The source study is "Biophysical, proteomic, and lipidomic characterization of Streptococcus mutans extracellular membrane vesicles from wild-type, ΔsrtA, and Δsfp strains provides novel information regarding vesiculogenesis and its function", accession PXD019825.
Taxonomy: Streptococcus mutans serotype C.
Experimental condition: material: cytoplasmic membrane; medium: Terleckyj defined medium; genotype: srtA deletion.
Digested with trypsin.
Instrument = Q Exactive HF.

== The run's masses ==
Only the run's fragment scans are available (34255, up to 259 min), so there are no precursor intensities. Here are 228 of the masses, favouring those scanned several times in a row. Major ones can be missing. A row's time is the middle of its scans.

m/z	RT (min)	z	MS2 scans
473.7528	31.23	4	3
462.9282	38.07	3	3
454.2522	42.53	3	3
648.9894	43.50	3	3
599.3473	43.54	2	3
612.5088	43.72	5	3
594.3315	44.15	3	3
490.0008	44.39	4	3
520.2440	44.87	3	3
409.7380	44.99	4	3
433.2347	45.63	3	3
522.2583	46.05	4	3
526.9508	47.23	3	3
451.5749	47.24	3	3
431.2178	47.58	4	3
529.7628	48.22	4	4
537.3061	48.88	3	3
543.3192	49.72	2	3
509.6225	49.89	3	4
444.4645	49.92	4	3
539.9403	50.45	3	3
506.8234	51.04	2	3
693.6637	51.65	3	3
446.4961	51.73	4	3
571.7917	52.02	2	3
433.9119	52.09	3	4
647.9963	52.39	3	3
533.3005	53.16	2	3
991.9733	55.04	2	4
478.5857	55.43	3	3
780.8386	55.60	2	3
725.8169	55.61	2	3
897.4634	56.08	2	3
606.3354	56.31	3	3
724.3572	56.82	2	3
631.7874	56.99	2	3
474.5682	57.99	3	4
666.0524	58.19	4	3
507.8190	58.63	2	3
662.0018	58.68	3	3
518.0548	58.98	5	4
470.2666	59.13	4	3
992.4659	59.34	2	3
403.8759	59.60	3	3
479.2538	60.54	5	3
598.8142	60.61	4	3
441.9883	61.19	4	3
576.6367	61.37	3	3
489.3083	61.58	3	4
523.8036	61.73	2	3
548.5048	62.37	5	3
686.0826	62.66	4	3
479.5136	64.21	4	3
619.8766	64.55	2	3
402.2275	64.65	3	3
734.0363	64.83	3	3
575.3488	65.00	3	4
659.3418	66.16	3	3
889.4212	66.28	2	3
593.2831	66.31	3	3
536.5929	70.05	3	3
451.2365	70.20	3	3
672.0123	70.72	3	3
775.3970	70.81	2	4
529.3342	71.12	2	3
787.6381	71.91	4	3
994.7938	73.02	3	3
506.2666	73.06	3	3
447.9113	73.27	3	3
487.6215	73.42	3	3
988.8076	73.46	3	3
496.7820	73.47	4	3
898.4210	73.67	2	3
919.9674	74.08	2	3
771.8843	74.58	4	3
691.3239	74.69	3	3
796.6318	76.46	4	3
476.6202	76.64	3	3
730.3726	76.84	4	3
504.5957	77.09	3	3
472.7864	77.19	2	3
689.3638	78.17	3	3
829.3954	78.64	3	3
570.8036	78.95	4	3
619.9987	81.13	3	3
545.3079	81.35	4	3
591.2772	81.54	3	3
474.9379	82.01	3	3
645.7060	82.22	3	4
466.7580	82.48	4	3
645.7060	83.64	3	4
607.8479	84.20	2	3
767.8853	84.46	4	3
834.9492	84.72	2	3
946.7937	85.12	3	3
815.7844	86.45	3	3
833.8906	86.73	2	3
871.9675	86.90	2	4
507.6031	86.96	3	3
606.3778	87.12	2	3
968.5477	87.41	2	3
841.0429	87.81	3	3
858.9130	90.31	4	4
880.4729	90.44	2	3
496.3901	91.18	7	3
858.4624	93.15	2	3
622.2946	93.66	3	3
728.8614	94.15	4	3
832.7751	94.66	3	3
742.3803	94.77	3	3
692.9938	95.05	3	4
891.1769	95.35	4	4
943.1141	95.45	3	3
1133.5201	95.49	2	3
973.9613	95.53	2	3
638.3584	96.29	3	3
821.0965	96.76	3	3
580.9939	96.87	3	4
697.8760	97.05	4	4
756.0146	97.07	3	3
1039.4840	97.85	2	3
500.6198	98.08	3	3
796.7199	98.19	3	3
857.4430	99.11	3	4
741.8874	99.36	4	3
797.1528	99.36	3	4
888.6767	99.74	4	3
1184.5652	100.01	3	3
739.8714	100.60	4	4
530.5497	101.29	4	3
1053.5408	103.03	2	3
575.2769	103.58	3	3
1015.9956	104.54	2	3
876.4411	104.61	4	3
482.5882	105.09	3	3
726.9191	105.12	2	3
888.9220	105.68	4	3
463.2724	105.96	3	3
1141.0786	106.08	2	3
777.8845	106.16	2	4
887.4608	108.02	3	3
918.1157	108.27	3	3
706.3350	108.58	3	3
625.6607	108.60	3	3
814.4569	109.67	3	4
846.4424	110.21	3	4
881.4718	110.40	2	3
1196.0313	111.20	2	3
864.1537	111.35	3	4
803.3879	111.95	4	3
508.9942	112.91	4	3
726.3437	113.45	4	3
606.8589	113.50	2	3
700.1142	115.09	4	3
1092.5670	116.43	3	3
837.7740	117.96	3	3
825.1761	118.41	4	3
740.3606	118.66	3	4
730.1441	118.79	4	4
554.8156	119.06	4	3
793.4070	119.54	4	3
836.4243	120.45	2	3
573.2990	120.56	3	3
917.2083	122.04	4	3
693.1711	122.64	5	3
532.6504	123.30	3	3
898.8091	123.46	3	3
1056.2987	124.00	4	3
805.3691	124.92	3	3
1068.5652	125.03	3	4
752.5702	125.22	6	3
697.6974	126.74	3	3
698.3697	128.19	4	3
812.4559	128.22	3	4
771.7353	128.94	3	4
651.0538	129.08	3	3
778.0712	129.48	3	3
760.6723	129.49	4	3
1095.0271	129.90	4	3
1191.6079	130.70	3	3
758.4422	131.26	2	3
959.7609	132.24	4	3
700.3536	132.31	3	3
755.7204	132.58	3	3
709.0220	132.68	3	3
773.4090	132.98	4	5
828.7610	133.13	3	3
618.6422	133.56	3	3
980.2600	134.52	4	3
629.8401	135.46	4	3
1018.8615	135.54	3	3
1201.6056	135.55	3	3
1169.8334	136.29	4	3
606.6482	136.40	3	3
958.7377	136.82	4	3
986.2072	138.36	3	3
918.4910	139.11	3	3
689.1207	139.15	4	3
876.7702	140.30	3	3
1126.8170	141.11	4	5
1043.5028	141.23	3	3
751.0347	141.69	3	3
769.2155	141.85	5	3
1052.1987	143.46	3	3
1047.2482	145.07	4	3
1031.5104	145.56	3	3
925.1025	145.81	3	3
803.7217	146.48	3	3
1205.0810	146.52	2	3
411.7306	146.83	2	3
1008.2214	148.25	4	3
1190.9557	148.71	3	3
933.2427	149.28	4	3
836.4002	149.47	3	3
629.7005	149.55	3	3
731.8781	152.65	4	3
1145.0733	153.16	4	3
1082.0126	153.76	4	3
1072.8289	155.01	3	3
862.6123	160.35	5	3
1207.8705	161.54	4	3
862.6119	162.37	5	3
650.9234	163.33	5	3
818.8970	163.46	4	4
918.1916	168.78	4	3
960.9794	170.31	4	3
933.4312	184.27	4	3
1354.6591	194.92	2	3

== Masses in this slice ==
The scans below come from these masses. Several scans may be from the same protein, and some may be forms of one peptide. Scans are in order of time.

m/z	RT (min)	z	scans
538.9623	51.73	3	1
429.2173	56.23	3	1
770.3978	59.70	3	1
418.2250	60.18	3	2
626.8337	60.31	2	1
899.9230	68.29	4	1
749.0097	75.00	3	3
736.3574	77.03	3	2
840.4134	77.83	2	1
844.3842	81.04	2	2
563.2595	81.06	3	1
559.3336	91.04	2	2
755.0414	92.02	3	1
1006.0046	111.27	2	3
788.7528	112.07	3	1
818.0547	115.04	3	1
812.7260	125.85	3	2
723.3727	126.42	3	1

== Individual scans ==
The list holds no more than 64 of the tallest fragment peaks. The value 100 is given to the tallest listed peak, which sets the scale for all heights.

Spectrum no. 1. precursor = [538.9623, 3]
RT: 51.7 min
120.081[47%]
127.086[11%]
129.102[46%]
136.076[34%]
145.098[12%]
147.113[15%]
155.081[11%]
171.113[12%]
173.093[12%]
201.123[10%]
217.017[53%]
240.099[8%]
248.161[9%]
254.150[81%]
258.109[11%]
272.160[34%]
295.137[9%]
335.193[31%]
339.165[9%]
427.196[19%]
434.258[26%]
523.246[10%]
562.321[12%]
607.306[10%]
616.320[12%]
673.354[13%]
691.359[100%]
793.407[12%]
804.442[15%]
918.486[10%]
Plausible peptides:
1) ATVLPTNNIEQVSTK | high, 99%
Ions assigned: 691.359 y6, 254.150 b3-H2O, 129.102 y1-H2O, 272.160 b3, 335.193 y3, 434.258 y4, 427.196 int. PTNN, 804.442 y7, 147.113 y1, 673.354 y6-H2O, 145.098 a2, 562.321 y5, 793.407 b8-H2O, 173.093 b2, 155.081 b2-H2O, 258.109 int. EQ, 201.123 int. TV, 918.486 y8, 607.306 y11-NH3^2, 248.161 y2, 240.099 int. EQ-H2O

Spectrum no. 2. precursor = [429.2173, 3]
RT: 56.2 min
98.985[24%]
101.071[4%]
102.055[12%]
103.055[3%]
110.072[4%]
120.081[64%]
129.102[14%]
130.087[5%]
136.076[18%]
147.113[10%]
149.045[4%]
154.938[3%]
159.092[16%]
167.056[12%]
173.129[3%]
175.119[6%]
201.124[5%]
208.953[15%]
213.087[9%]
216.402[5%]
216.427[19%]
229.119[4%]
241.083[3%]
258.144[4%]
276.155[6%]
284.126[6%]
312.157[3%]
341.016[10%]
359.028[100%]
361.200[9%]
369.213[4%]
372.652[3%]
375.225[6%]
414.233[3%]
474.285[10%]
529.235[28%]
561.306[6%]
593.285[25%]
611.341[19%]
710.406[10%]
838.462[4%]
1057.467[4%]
Plausible peptides:
1) APDIQEAWVEK | fairly high, 90%
Ions assigned: 159.092 imm W, 129.102 y1-H2O, 102.055 imm E, 147.113 y1, 276.155 y2, 375.225 y3, 284.126 b3, 561.306 y4, 130.087 y1-NH3, 258.144 y2-H2O, 101.071 imm Q

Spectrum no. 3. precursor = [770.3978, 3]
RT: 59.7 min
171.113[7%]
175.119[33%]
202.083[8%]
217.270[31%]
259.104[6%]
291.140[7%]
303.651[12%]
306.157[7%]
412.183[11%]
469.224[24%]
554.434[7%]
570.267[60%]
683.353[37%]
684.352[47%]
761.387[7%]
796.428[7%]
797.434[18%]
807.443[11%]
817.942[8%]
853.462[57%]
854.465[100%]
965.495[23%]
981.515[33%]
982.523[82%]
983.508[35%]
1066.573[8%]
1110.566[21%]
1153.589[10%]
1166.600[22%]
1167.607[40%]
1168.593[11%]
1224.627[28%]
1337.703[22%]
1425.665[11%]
Plausible peptides: unknown

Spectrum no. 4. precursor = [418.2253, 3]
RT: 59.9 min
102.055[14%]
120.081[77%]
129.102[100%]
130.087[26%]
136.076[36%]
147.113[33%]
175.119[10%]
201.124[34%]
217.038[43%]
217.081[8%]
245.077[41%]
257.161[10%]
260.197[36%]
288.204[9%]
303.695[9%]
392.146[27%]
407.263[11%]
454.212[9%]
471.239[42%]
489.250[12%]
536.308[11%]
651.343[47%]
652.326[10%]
Plausible peptides:
1) KQMTLDEFLK | high, 99%
Ions assigned: 129.102 y1-H2O, 120.081 b2-H2O^2, 471.239 b4-H2O, 245.077 int. DE, 260.197 y2, 147.113 y1, 392.146 int. DEF, 130.087 y1-NH3, 102.055 imm E, 489.250 b4, 536.308 y4, 407.263 y3, 257.161 b2, 217.081 int. DE-CO

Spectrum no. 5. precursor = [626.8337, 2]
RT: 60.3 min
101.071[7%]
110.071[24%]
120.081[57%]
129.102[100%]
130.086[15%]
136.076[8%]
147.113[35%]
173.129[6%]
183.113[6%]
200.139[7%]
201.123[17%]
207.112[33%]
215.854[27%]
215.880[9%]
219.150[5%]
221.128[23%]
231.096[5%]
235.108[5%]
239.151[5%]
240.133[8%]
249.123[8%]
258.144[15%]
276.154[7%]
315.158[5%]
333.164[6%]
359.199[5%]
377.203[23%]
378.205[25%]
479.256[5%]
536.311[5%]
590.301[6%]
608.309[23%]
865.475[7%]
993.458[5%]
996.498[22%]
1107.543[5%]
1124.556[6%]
Plausible peptides:
1) KQMTLDEFLK | high, 99%
Ions assigned: 129.102 y1-H2O, 120.081 imm F, 147.113 y1, 996.498 y8, 130.086 y1-NH3, 240.133 b2-NH3, 865.475 y7, 101.071 imm Q, 1124.556 y9, 1107.543 y9-NH3, 536.311 y4, 993.458 b8, 239.151 b2-H2O

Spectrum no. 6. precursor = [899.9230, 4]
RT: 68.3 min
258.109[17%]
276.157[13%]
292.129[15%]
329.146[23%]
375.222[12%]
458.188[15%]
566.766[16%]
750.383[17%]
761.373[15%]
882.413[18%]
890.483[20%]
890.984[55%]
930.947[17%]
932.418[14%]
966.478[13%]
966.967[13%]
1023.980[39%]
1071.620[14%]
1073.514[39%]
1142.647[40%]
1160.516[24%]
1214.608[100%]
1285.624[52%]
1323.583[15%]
Plausible peptides:
1) AEQEAEKNPYYQVDASDSSAKAPDIQEAWVEK | fairly high, 90%
Ions assigned: 1214.608 y10, 1285.624 y11, 1073.514 y20^2, 1023.980 y19^2, 1160.516 b10, 329.146 b3, 930.947 y17^2, 258.109 int. EQ, 292.129 int. YQ, 1323.583 b11, 761.373 y6, 458.188 b4, 966.478 y18^2, 276.157 y2, 375.222 y3

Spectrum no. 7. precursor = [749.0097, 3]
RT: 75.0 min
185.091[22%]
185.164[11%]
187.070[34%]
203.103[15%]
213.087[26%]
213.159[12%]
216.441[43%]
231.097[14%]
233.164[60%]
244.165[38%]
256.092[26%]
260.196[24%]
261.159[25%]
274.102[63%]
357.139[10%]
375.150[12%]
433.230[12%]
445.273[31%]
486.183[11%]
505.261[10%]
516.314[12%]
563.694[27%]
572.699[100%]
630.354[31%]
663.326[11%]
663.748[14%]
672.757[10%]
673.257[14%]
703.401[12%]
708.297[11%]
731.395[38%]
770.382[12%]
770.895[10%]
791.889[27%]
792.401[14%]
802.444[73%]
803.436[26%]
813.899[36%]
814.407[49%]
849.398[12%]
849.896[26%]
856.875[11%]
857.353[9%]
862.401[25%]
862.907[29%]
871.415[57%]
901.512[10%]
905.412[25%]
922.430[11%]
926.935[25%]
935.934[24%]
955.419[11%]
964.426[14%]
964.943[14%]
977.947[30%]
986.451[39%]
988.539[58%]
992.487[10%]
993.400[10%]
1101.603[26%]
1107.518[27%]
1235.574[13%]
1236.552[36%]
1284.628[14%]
Plausible peptides:
1) SGETEDSTIADISVATNAGQIK with a calcium ion in place of two protons (+37.947 Da) (unlocalised) | fairly high, 90%
Ions assigned: 802.444 y8, 274.102 b3, 988.539 y10, 871.415 y17^2, 814.407 y16^2 isotope, 986.451 y19^2, 731.395 y7, 813.899 y16^2, 187.070 int. GE, 630.354 y6, 445.273 y4, 977.947 y19-NH3^2, 862.907 y17-NH3^2, 213.087 int. ET-H2O, 256.092 b3-H2O, 862.401 y17-H2O^2, 926.935 y18-H2O^2, 935.934 y18^2, 260.196 y2, 203.103 int. ET-CO, 231.097 int. ET, 770.382 y15^2, 516.314 y5, 375.150 b4, 486.183 b5-H2O, 663.326 y13^2, 357.139 b4-H2O, 901.512 y9

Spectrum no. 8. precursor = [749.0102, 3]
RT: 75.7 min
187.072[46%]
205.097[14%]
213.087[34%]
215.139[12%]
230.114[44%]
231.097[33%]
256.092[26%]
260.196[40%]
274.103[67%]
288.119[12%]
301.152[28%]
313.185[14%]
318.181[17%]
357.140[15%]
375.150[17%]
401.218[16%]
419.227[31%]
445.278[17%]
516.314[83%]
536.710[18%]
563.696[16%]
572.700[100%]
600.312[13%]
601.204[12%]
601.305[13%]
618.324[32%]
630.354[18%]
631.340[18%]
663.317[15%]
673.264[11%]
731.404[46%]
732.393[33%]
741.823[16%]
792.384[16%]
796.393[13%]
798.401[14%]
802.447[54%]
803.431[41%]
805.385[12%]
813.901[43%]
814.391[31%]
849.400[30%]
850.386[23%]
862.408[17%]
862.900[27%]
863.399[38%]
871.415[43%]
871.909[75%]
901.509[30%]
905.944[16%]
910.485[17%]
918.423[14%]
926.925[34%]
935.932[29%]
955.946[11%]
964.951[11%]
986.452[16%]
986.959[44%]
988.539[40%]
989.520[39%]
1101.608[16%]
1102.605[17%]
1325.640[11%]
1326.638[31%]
The same precursor as scan 7. The peaks in common include scan 7's y8, y9, y10, y13^2, y16^2, y17^2, y18^2 and y19^2.
Plausible peptides:
1) SGETEDSTIADISVATNAGQIK + a calcium ion in place of two protons (+37.947 Da) (site open) | fairly high, 90%
Ions assigned: 516.314 y5, 871.909 y17^2 isotope, 274.103 b3, 802.447 y8, 731.404 y7, 187.072 int. GE, 871.415 y17^2, 813.901 y16^2, 260.196 y2, 988.539 y10, 863.399 y17-NH3^2 isotope, 926.925 y18-H2O^2, 213.087 int. ET-H2O, 231.097 int. ET, 901.509 y9, 935.932 y18^2, 862.900 y17-NH3^2, 256.092 b3-H2O, 630.354 y6, 862.408 y17-H2O^2, 445.278 y4, 375.150 b4, 1102.605 y11 isotope, 1101.608 y11, 986.452 y19^2, 357.140 b4-H2O, 663.317 y13^2, 288.119 int. GET, 805.385 y16-NH3^2, 601.204 b6-H2O, 215.139 int. TI, 1325.640 y13

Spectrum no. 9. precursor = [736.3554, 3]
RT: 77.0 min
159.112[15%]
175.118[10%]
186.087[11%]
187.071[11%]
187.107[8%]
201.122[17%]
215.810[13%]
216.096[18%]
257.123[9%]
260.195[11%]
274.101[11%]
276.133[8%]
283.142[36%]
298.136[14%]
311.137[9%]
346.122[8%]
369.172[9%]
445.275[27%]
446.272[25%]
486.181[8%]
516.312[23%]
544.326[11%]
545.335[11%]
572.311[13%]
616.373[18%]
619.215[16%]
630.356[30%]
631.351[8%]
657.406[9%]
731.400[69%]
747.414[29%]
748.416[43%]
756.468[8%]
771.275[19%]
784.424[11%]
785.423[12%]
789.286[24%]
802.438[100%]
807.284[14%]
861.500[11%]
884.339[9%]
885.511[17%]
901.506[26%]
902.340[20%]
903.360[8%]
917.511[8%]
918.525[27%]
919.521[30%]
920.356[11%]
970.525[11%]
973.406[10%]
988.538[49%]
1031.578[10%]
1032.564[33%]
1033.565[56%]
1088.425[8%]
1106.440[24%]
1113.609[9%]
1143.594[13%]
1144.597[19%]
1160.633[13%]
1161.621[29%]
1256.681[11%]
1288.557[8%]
Against scan 7, this peptide measures about 37.96 Da lighter. The peaks in common include scan 7's y2, y4, y5, y6, y7, y8, y9 and y10.
Plausible peptides:
1) SGETEDSTIADISVATNAGQIK | fairly high, 90%
Ions assigned: 802.438 y8, 731.400 y7, 988.538 y10, 630.356 y6, 445.275 y4, 901.506 y9, 789.286 b8-H2O, 1106.440 b11, 516.312 y5, 619.215 b6, 274.101 b3, 784.424 y8-H2O, 260.195 y2, 970.525 y10-H2O, 973.406 b10-H2O, 257.123 int. AGQ, 346.122 int. TED, 1088.425 b11-H2O, 1288.557 b13-H2O, 486.181 b5-H2O
Looks chimeric with: YFQNGIMAVGLTR (2+, m/z 735.38): 175.118 y1, 311.137 b2, 446.272 y4, 545.335 y5, 616.373 y6, 747.414 y7

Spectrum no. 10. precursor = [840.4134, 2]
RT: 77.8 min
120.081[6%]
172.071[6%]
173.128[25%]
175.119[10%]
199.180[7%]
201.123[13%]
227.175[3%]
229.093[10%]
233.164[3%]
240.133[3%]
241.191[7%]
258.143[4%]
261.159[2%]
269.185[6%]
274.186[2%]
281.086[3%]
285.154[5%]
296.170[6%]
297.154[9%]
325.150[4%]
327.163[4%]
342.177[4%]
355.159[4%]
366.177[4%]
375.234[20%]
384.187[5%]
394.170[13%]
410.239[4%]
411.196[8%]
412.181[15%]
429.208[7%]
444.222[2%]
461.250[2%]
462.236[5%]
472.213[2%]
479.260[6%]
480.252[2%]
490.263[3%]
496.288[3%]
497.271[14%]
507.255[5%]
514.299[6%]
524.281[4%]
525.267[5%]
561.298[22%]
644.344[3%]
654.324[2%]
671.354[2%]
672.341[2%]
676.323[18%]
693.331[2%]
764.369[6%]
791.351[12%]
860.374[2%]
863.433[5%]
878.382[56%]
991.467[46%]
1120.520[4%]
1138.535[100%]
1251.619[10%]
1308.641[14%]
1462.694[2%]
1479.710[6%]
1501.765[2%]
Plausible peptides:
1) SLGNGIFLSDDADTVR | high, 99%
Ions assigned: 1138.535 y10, 878.382 y8, 991.467 y9, 173.128 a2, 561.298 y5, 375.234 y3, 676.323 y6, 412.181 b5-NH3, 1308.641 y12, 201.123 b2, 791.351 y7, 175.119 y1, 229.093 int. GNG, 1251.619 y11, 411.196 b5-H2O, 429.208 b5, 172.071 int. GN, 120.081 imm F, 1479.710 y14, 525.267 b6-NH3, 285.154 int. LGN, 524.281 b6-H2O, 1120.520 y10-H2O, 258.143 b3, 342.177 int. LGNG, 355.159 b4-NH3, 490.263 y4, 233.164 int. IF-CO, 240.133 b3-H2O, 671.354 b7-H2O, 860.374 y8-H2O, 261.159 int. IF, 274.186 y2

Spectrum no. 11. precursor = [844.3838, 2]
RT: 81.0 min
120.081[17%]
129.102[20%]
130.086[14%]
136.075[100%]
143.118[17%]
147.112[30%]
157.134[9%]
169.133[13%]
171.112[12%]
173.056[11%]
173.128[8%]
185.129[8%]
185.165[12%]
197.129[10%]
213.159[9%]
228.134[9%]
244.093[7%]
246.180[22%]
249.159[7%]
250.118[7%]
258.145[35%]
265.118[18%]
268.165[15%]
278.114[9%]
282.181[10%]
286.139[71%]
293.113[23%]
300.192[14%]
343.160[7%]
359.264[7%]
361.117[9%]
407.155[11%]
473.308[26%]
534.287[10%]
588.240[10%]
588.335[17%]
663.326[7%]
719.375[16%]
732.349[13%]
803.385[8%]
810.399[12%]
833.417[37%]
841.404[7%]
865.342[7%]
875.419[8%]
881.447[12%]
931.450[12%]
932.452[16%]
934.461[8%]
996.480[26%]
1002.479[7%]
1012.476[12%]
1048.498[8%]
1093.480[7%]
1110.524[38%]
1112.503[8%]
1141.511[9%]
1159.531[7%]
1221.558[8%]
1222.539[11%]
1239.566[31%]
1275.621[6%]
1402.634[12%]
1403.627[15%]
Plausible peptides:
1) DGLYENYNMDNIVK | high, 99%
Ions assigned: 136.075 imm Y, 286.139 b3, 1110.524 y9, 833.417 y7, 258.145 a3, 1239.566 y10, 147.112 y1, 996.480 y8, 473.308 y4, 293.113 int. YE, 246.180 y2, 129.102 y1-H2O, 265.118 int. YE-CO, 588.335 y5, 143.118 int. GL-CO, 719.375 y6, 1403.627 y11 isotope, 130.086 y1-NH3, 185.165 int. IV-CO, 1402.634 y11, 171.112 int. GL, 173.056 b2, 407.155 int. YEN, 1222.539 y10-NH3, 278.114 int. NY, 213.159 int. IV, 228.134 int. NI, 361.117 int. NMD, 1221.558 y10-H2O, 244.093 int. EN, 250.118 int. NY-CO, 359.264 y3, 343.160 int. DNI
Looks chimeric with: AIEEEFGVTAAAPVAAAGAAGGEEAAAK (3+, m/z 843.75): 185.129 b2, 732.349 y8, 803.385 y9, 875.419 b8, 931.450 y11, 1002.479 y12

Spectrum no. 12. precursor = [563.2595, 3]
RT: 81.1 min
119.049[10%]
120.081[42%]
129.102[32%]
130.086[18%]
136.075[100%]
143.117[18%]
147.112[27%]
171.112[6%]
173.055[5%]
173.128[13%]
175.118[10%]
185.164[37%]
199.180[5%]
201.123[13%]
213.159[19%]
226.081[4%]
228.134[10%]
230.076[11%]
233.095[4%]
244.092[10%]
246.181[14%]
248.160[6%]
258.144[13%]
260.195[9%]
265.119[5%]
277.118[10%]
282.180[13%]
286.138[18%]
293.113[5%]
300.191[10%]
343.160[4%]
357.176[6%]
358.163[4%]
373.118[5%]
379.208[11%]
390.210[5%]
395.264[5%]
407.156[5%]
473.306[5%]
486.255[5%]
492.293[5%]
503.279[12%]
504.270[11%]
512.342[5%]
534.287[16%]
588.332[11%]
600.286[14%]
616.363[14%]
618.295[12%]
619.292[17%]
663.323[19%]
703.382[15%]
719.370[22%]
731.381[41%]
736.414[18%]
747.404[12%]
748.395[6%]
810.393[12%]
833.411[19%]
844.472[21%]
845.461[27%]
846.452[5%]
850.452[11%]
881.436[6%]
The same neutral mass as scan 11, in a different charge state and at about the same time. Recurring here: scan 11's b2, b3, y1, y2, y4, y5, y6 and y7.
Plausible peptides:
1) DGLYENYNMDNIVK | high, 99%
Ions assigned: 136.075 imm Y, 129.102 y1-H2O, 147.112 y1, 719.370 y6, 833.411 y7, 130.086 y1-NH3, 286.138 b3, 246.181 y2, 258.144 a3, 588.332 y5, 473.306 y4, 173.055 b2, 407.156 int. YEN, 343.160 int. DNI
Looks chimeric with: RNPYSLILLDEVEK (3+, m/z 563.65): 618.295 b5, 619.292 y5, 731.381 b6, 845.461 y7

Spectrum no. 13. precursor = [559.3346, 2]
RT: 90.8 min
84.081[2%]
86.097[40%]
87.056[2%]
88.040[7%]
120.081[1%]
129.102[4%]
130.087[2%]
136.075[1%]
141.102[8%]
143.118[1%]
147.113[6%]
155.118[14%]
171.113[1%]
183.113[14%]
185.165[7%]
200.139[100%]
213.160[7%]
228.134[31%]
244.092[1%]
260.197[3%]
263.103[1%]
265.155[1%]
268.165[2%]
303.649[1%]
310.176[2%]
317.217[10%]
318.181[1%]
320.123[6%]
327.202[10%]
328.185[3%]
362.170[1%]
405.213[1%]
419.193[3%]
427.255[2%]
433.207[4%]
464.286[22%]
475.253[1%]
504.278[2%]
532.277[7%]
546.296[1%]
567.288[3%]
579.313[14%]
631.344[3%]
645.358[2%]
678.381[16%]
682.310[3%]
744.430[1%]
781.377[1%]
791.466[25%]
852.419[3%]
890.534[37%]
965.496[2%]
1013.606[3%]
Plausible peptides:
1) NIVLVDFGLK | high, 99%
Ions assigned: 200.139 a2, 86.097 imm L/I, 890.534 y8, 228.134 b2, 791.466 y7, 464.286 y4, 678.381 y6, 579.313 y5, 317.217 y3, 327.202 b3, 185.165 int. IV-CO, 88.040 imm D, 213.160 int. IV, 320.123 int. DFG, 147.113 y1, 129.102 y1-H2O, 433.207 int. DFGL, 419.193 int. VDFG, 260.197 y2, 328.185 int. LVD, 427.255 int. VLVD, 84.081 imm K-NH3, 130.087 y1-NH3, 87.056 a1, 310.176 b3-NH3, 362.170 int. VDF, 318.181 int. FGL, 475.253 int. LVDF, 120.081 imm F, 171.113 int. GL, 263.103 int. DF, 143.118 int. GL-CO

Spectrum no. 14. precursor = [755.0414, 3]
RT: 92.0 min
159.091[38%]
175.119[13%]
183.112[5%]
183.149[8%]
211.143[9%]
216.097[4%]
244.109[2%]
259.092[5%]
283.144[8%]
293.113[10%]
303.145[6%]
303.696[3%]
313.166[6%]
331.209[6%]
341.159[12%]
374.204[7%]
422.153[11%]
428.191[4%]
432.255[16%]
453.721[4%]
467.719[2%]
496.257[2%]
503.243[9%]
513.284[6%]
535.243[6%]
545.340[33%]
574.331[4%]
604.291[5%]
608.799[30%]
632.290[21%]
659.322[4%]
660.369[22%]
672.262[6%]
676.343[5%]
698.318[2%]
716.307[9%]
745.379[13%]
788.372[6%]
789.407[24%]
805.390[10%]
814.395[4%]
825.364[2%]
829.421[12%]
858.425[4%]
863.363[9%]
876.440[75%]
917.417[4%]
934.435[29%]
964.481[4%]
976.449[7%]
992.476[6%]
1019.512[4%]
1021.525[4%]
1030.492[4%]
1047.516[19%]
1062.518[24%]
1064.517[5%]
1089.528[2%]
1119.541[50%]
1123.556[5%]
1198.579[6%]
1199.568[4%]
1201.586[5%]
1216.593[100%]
Plausible peptides:
1) QPVLIFDEATSGLDRDTEEK | low, 60%
2) SHYAVTGLYFYDNSVVDIAK with an M+1 precursor | very low, 5%
3) other | very low, 35%
Ions assigned (first sequence): 1062.518 y9, 503.243 y8^2, 1201.586 b11, 1019.512 y18^2

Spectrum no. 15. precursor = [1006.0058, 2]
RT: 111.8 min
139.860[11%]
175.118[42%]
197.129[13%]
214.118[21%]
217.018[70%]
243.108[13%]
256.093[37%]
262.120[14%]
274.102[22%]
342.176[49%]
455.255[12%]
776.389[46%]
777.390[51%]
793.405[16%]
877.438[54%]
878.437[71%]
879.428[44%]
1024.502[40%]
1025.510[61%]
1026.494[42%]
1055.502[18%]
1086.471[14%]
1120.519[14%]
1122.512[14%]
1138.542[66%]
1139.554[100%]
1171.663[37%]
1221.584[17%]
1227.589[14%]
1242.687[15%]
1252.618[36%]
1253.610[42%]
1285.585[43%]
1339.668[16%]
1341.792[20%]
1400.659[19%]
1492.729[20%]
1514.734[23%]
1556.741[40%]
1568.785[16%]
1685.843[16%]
Plausible peptides:
1) VNQIGTLTETFEAIEM(+15.99)AK | fairly high, 90%
Ions assigned: 342.176 b3, 1285.585 y11, 1556.741 y14, 214.118 b2, 1055.502 y9, 1221.584 y11-CH4SO, 455.255 b4

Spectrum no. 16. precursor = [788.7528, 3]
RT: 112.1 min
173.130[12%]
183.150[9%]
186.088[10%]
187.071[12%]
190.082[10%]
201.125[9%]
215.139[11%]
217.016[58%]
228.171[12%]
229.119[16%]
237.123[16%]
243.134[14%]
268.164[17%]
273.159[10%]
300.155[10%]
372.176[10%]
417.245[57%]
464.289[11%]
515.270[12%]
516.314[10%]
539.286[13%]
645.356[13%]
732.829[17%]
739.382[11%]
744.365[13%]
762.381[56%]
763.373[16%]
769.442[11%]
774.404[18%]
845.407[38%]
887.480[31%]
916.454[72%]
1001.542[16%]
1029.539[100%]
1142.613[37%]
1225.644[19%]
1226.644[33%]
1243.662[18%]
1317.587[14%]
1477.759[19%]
Plausible peptides:
1) VRFEETPGLLTYALEEVKVNG | high, 99%
Ions assigned: 1029.539 b9, 916.454 b8, 417.245 y4, 762.381 b6, 1142.613 b10, 1226.644 b11-NH3, 887.480 y8, 1225.644 b11-H2O, 1477.759 b13, 774.404 y7, 1243.662 b11, 268.164 int. PGL, 229.119 int. EV, 1001.542 a9, 243.134 int. LE, 744.365 b6-H2O, 645.356 y6, 515.270 b9^2, 228.171 int. VK, 739.382 b13^2, 215.139 int. LT, 190.082 y2, 516.314 y5, 372.176 int. LEE, 201.125 int. EV-CO

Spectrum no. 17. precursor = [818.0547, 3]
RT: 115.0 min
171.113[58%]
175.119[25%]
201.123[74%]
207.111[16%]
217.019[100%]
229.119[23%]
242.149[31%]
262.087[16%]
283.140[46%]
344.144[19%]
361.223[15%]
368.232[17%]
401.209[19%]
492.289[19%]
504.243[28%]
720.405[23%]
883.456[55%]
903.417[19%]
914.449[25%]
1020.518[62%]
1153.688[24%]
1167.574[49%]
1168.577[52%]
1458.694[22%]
Plausible peptides:
1) VEDPGQIEGNM(+15.99)VFHYLDIFGR | fairly high, 90%
Ions assigned: 201.123 a2, 1020.518 y8, 883.456 y7, 1168.577 y9 isotope, 1167.574 y9, 283.140 int. PGQ, 242.149 int. QI, 175.119 y1, 229.119 b2, 720.405 y6, 344.144 b3, 492.289 y4, 262.087 int. NM(+15.99)

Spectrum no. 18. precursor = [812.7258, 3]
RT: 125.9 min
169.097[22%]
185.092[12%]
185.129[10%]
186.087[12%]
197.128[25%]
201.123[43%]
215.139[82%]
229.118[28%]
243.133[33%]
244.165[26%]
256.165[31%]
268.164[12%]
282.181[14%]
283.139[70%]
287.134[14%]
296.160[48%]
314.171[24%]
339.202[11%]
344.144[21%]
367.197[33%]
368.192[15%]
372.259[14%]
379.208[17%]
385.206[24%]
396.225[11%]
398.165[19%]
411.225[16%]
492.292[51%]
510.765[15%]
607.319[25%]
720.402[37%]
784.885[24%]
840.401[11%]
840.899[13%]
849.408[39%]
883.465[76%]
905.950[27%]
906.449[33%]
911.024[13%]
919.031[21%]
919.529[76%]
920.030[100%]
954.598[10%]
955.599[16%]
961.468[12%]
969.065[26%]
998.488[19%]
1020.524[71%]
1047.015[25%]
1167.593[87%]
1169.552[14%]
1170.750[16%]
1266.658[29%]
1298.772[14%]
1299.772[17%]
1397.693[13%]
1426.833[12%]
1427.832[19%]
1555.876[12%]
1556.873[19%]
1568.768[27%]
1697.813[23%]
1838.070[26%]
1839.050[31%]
Relative to scan 17, the neutral mass is about 15.99 Da lighter. Recurring here: that scan's b2, b3, y4, y6, y7, y8 and y9.
Plausible peptides:
1) VEDPGQIEGNMVFHYLDIFGR | high, 99%
Ions assigned: 1167.593 y9, 883.465 y7, 1020.524 y8, 283.139 int. PGQ, 492.292 y4, 201.123 a2, 849.408 y14^2, 720.402 y6, 906.449 y15^2 isotope, 1266.658 y10, 229.118 b2, 1568.768 y13, 905.950 y15^2, 607.319 y5, 1047.015 y18^2, 784.885 y13^2, 1697.813 y14, 344.144 b3, 998.488 y17^2, 398.165 int. DPGQ, 379.208 y3, 510.765 y8^2, 1397.693 y11, 840.899 y14-NH3^2, 186.087 int. GQ, 961.468 y16-NH3^2, 396.225 int. PGQI, 840.401 y14-H2O^2
Looks chimeric with: EIAAIVPALEQETILNLLEKPK (3+, m/z 811.47): 243.133 b2, 244.165 y2, 314.171 b3, 372.259 y3, 385.206 b4, 954.598 y8

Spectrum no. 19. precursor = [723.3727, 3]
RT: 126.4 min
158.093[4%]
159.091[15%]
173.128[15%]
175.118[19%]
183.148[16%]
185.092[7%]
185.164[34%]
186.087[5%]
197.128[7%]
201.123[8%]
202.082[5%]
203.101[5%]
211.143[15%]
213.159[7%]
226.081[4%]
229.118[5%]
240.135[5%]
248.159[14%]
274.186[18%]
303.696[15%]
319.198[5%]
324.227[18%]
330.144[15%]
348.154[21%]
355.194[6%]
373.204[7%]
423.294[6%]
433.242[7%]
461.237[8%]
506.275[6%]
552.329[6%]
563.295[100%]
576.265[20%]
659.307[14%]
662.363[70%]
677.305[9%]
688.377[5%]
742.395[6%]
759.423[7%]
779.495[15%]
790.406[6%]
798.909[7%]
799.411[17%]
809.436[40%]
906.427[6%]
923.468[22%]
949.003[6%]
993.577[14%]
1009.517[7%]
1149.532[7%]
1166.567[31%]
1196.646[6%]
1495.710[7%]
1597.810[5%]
Plausible peptides:
1) VLPSYIDTIDQNFVGSLMR | high, 99%
Ions assigned: 563.295 y5, 662.363 y6, 809.436 y7, 185.164 a2, 1166.567 y10, 923.468 y8, 348.154 int. PSY, 576.265 int. PSYID, 175.118 y1, 183.148 int. LP-CO, 211.143 int. LP, 173.128 int. SL-CO, 330.144 int. PSY-H2O, 461.237 int. LPSY, 201.123 int. SL, 1495.710 y13, 213.159 b2, 185.092 int. PS, 1149.532 y10-NH3, 506.275 y4, 229.118 int. ID, 158.093 y1-NH3

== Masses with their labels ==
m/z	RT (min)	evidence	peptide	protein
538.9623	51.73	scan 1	ATVLPTNNIEQVSTK	carA
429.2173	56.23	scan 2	APDIQEAWVEK	ABC transporter permease (A0AAX1K4F8)
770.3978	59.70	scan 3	unlabelled	-
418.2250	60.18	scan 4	KQMTLDEFLK	carA
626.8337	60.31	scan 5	KQMTLDEFLK	carA
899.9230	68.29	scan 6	AEQEAEKNPYYQVDASDSSAKAPDIQEAWVEK	ABC transporter permease (A0AAX1K4F8)
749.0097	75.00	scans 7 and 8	SGETEDSTIADISVATNAGQIK with a calcium ion in place of two protons (+37.947 Da); the site is not settled	eno
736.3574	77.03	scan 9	SGETEDSTIADISVATNAGQIK	eno
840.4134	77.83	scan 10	SLGNGIFLSDDADTVR	trpS
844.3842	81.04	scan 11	DGLYENYNMDNIVK	ABC transporter permease (A0AAX1K4F8)
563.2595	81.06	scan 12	DGLYENYNMDNIVK	ABC transporter permease (A0AAX1K4F8)
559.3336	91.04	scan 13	NIVLVDFGLK	carA
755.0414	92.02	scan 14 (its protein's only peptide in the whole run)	QPVLIFDEATSGLDRDTEEK (uncertain)	ATP-binding cassette domain-containing protein (A0AAX1K1W9), if the peptide is right (rests on one peptide)
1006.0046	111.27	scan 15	VNQIGTLTETFEAIEM(+15.99)AK	eno
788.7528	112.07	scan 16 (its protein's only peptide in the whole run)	VRFEETPGLLTYALEEVKVNG	Signal peptidase II (A0AAX1K2R2) (rests on one peptide)
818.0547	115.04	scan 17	VEDPGQIEGNM(+15.99)VFHYLDIFGR	trpS
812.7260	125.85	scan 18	VEDPGQIEGNMVFHYLDIFGR	trpS
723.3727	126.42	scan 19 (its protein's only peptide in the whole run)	VLPSYIDTIDQNFVGSLMR	SMU_1670c (rests on one peptide)

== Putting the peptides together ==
- Scans 1, 4, 5 and 13: 3 peptides of Carbamoyl phosphate synthase small chain (carA, Q8DUP4). These scans cover residues 93-102, 147-161 and 172-181 of its 362 residues.
- Scans 2, 6, 11 and 12: 3 peptides of ABC transporter permease (IGS65_003815, A0AAX1K4F8). These scans cover residues 65-96 and 263-276 of its 414 residues.
- Scans 7, 8, 9 and 15: 2 peptides of Enolase (eno, Q8DTS9). These scans cover residues 342-359 and 371-392 of its 432 residues.
- Scans 10, 17 and 18: 2 peptides of Tryptophan--tRNA ligase (trpS, Q8DRR1). These scans cover residues 206-221 and 236-256 of its 340 residues.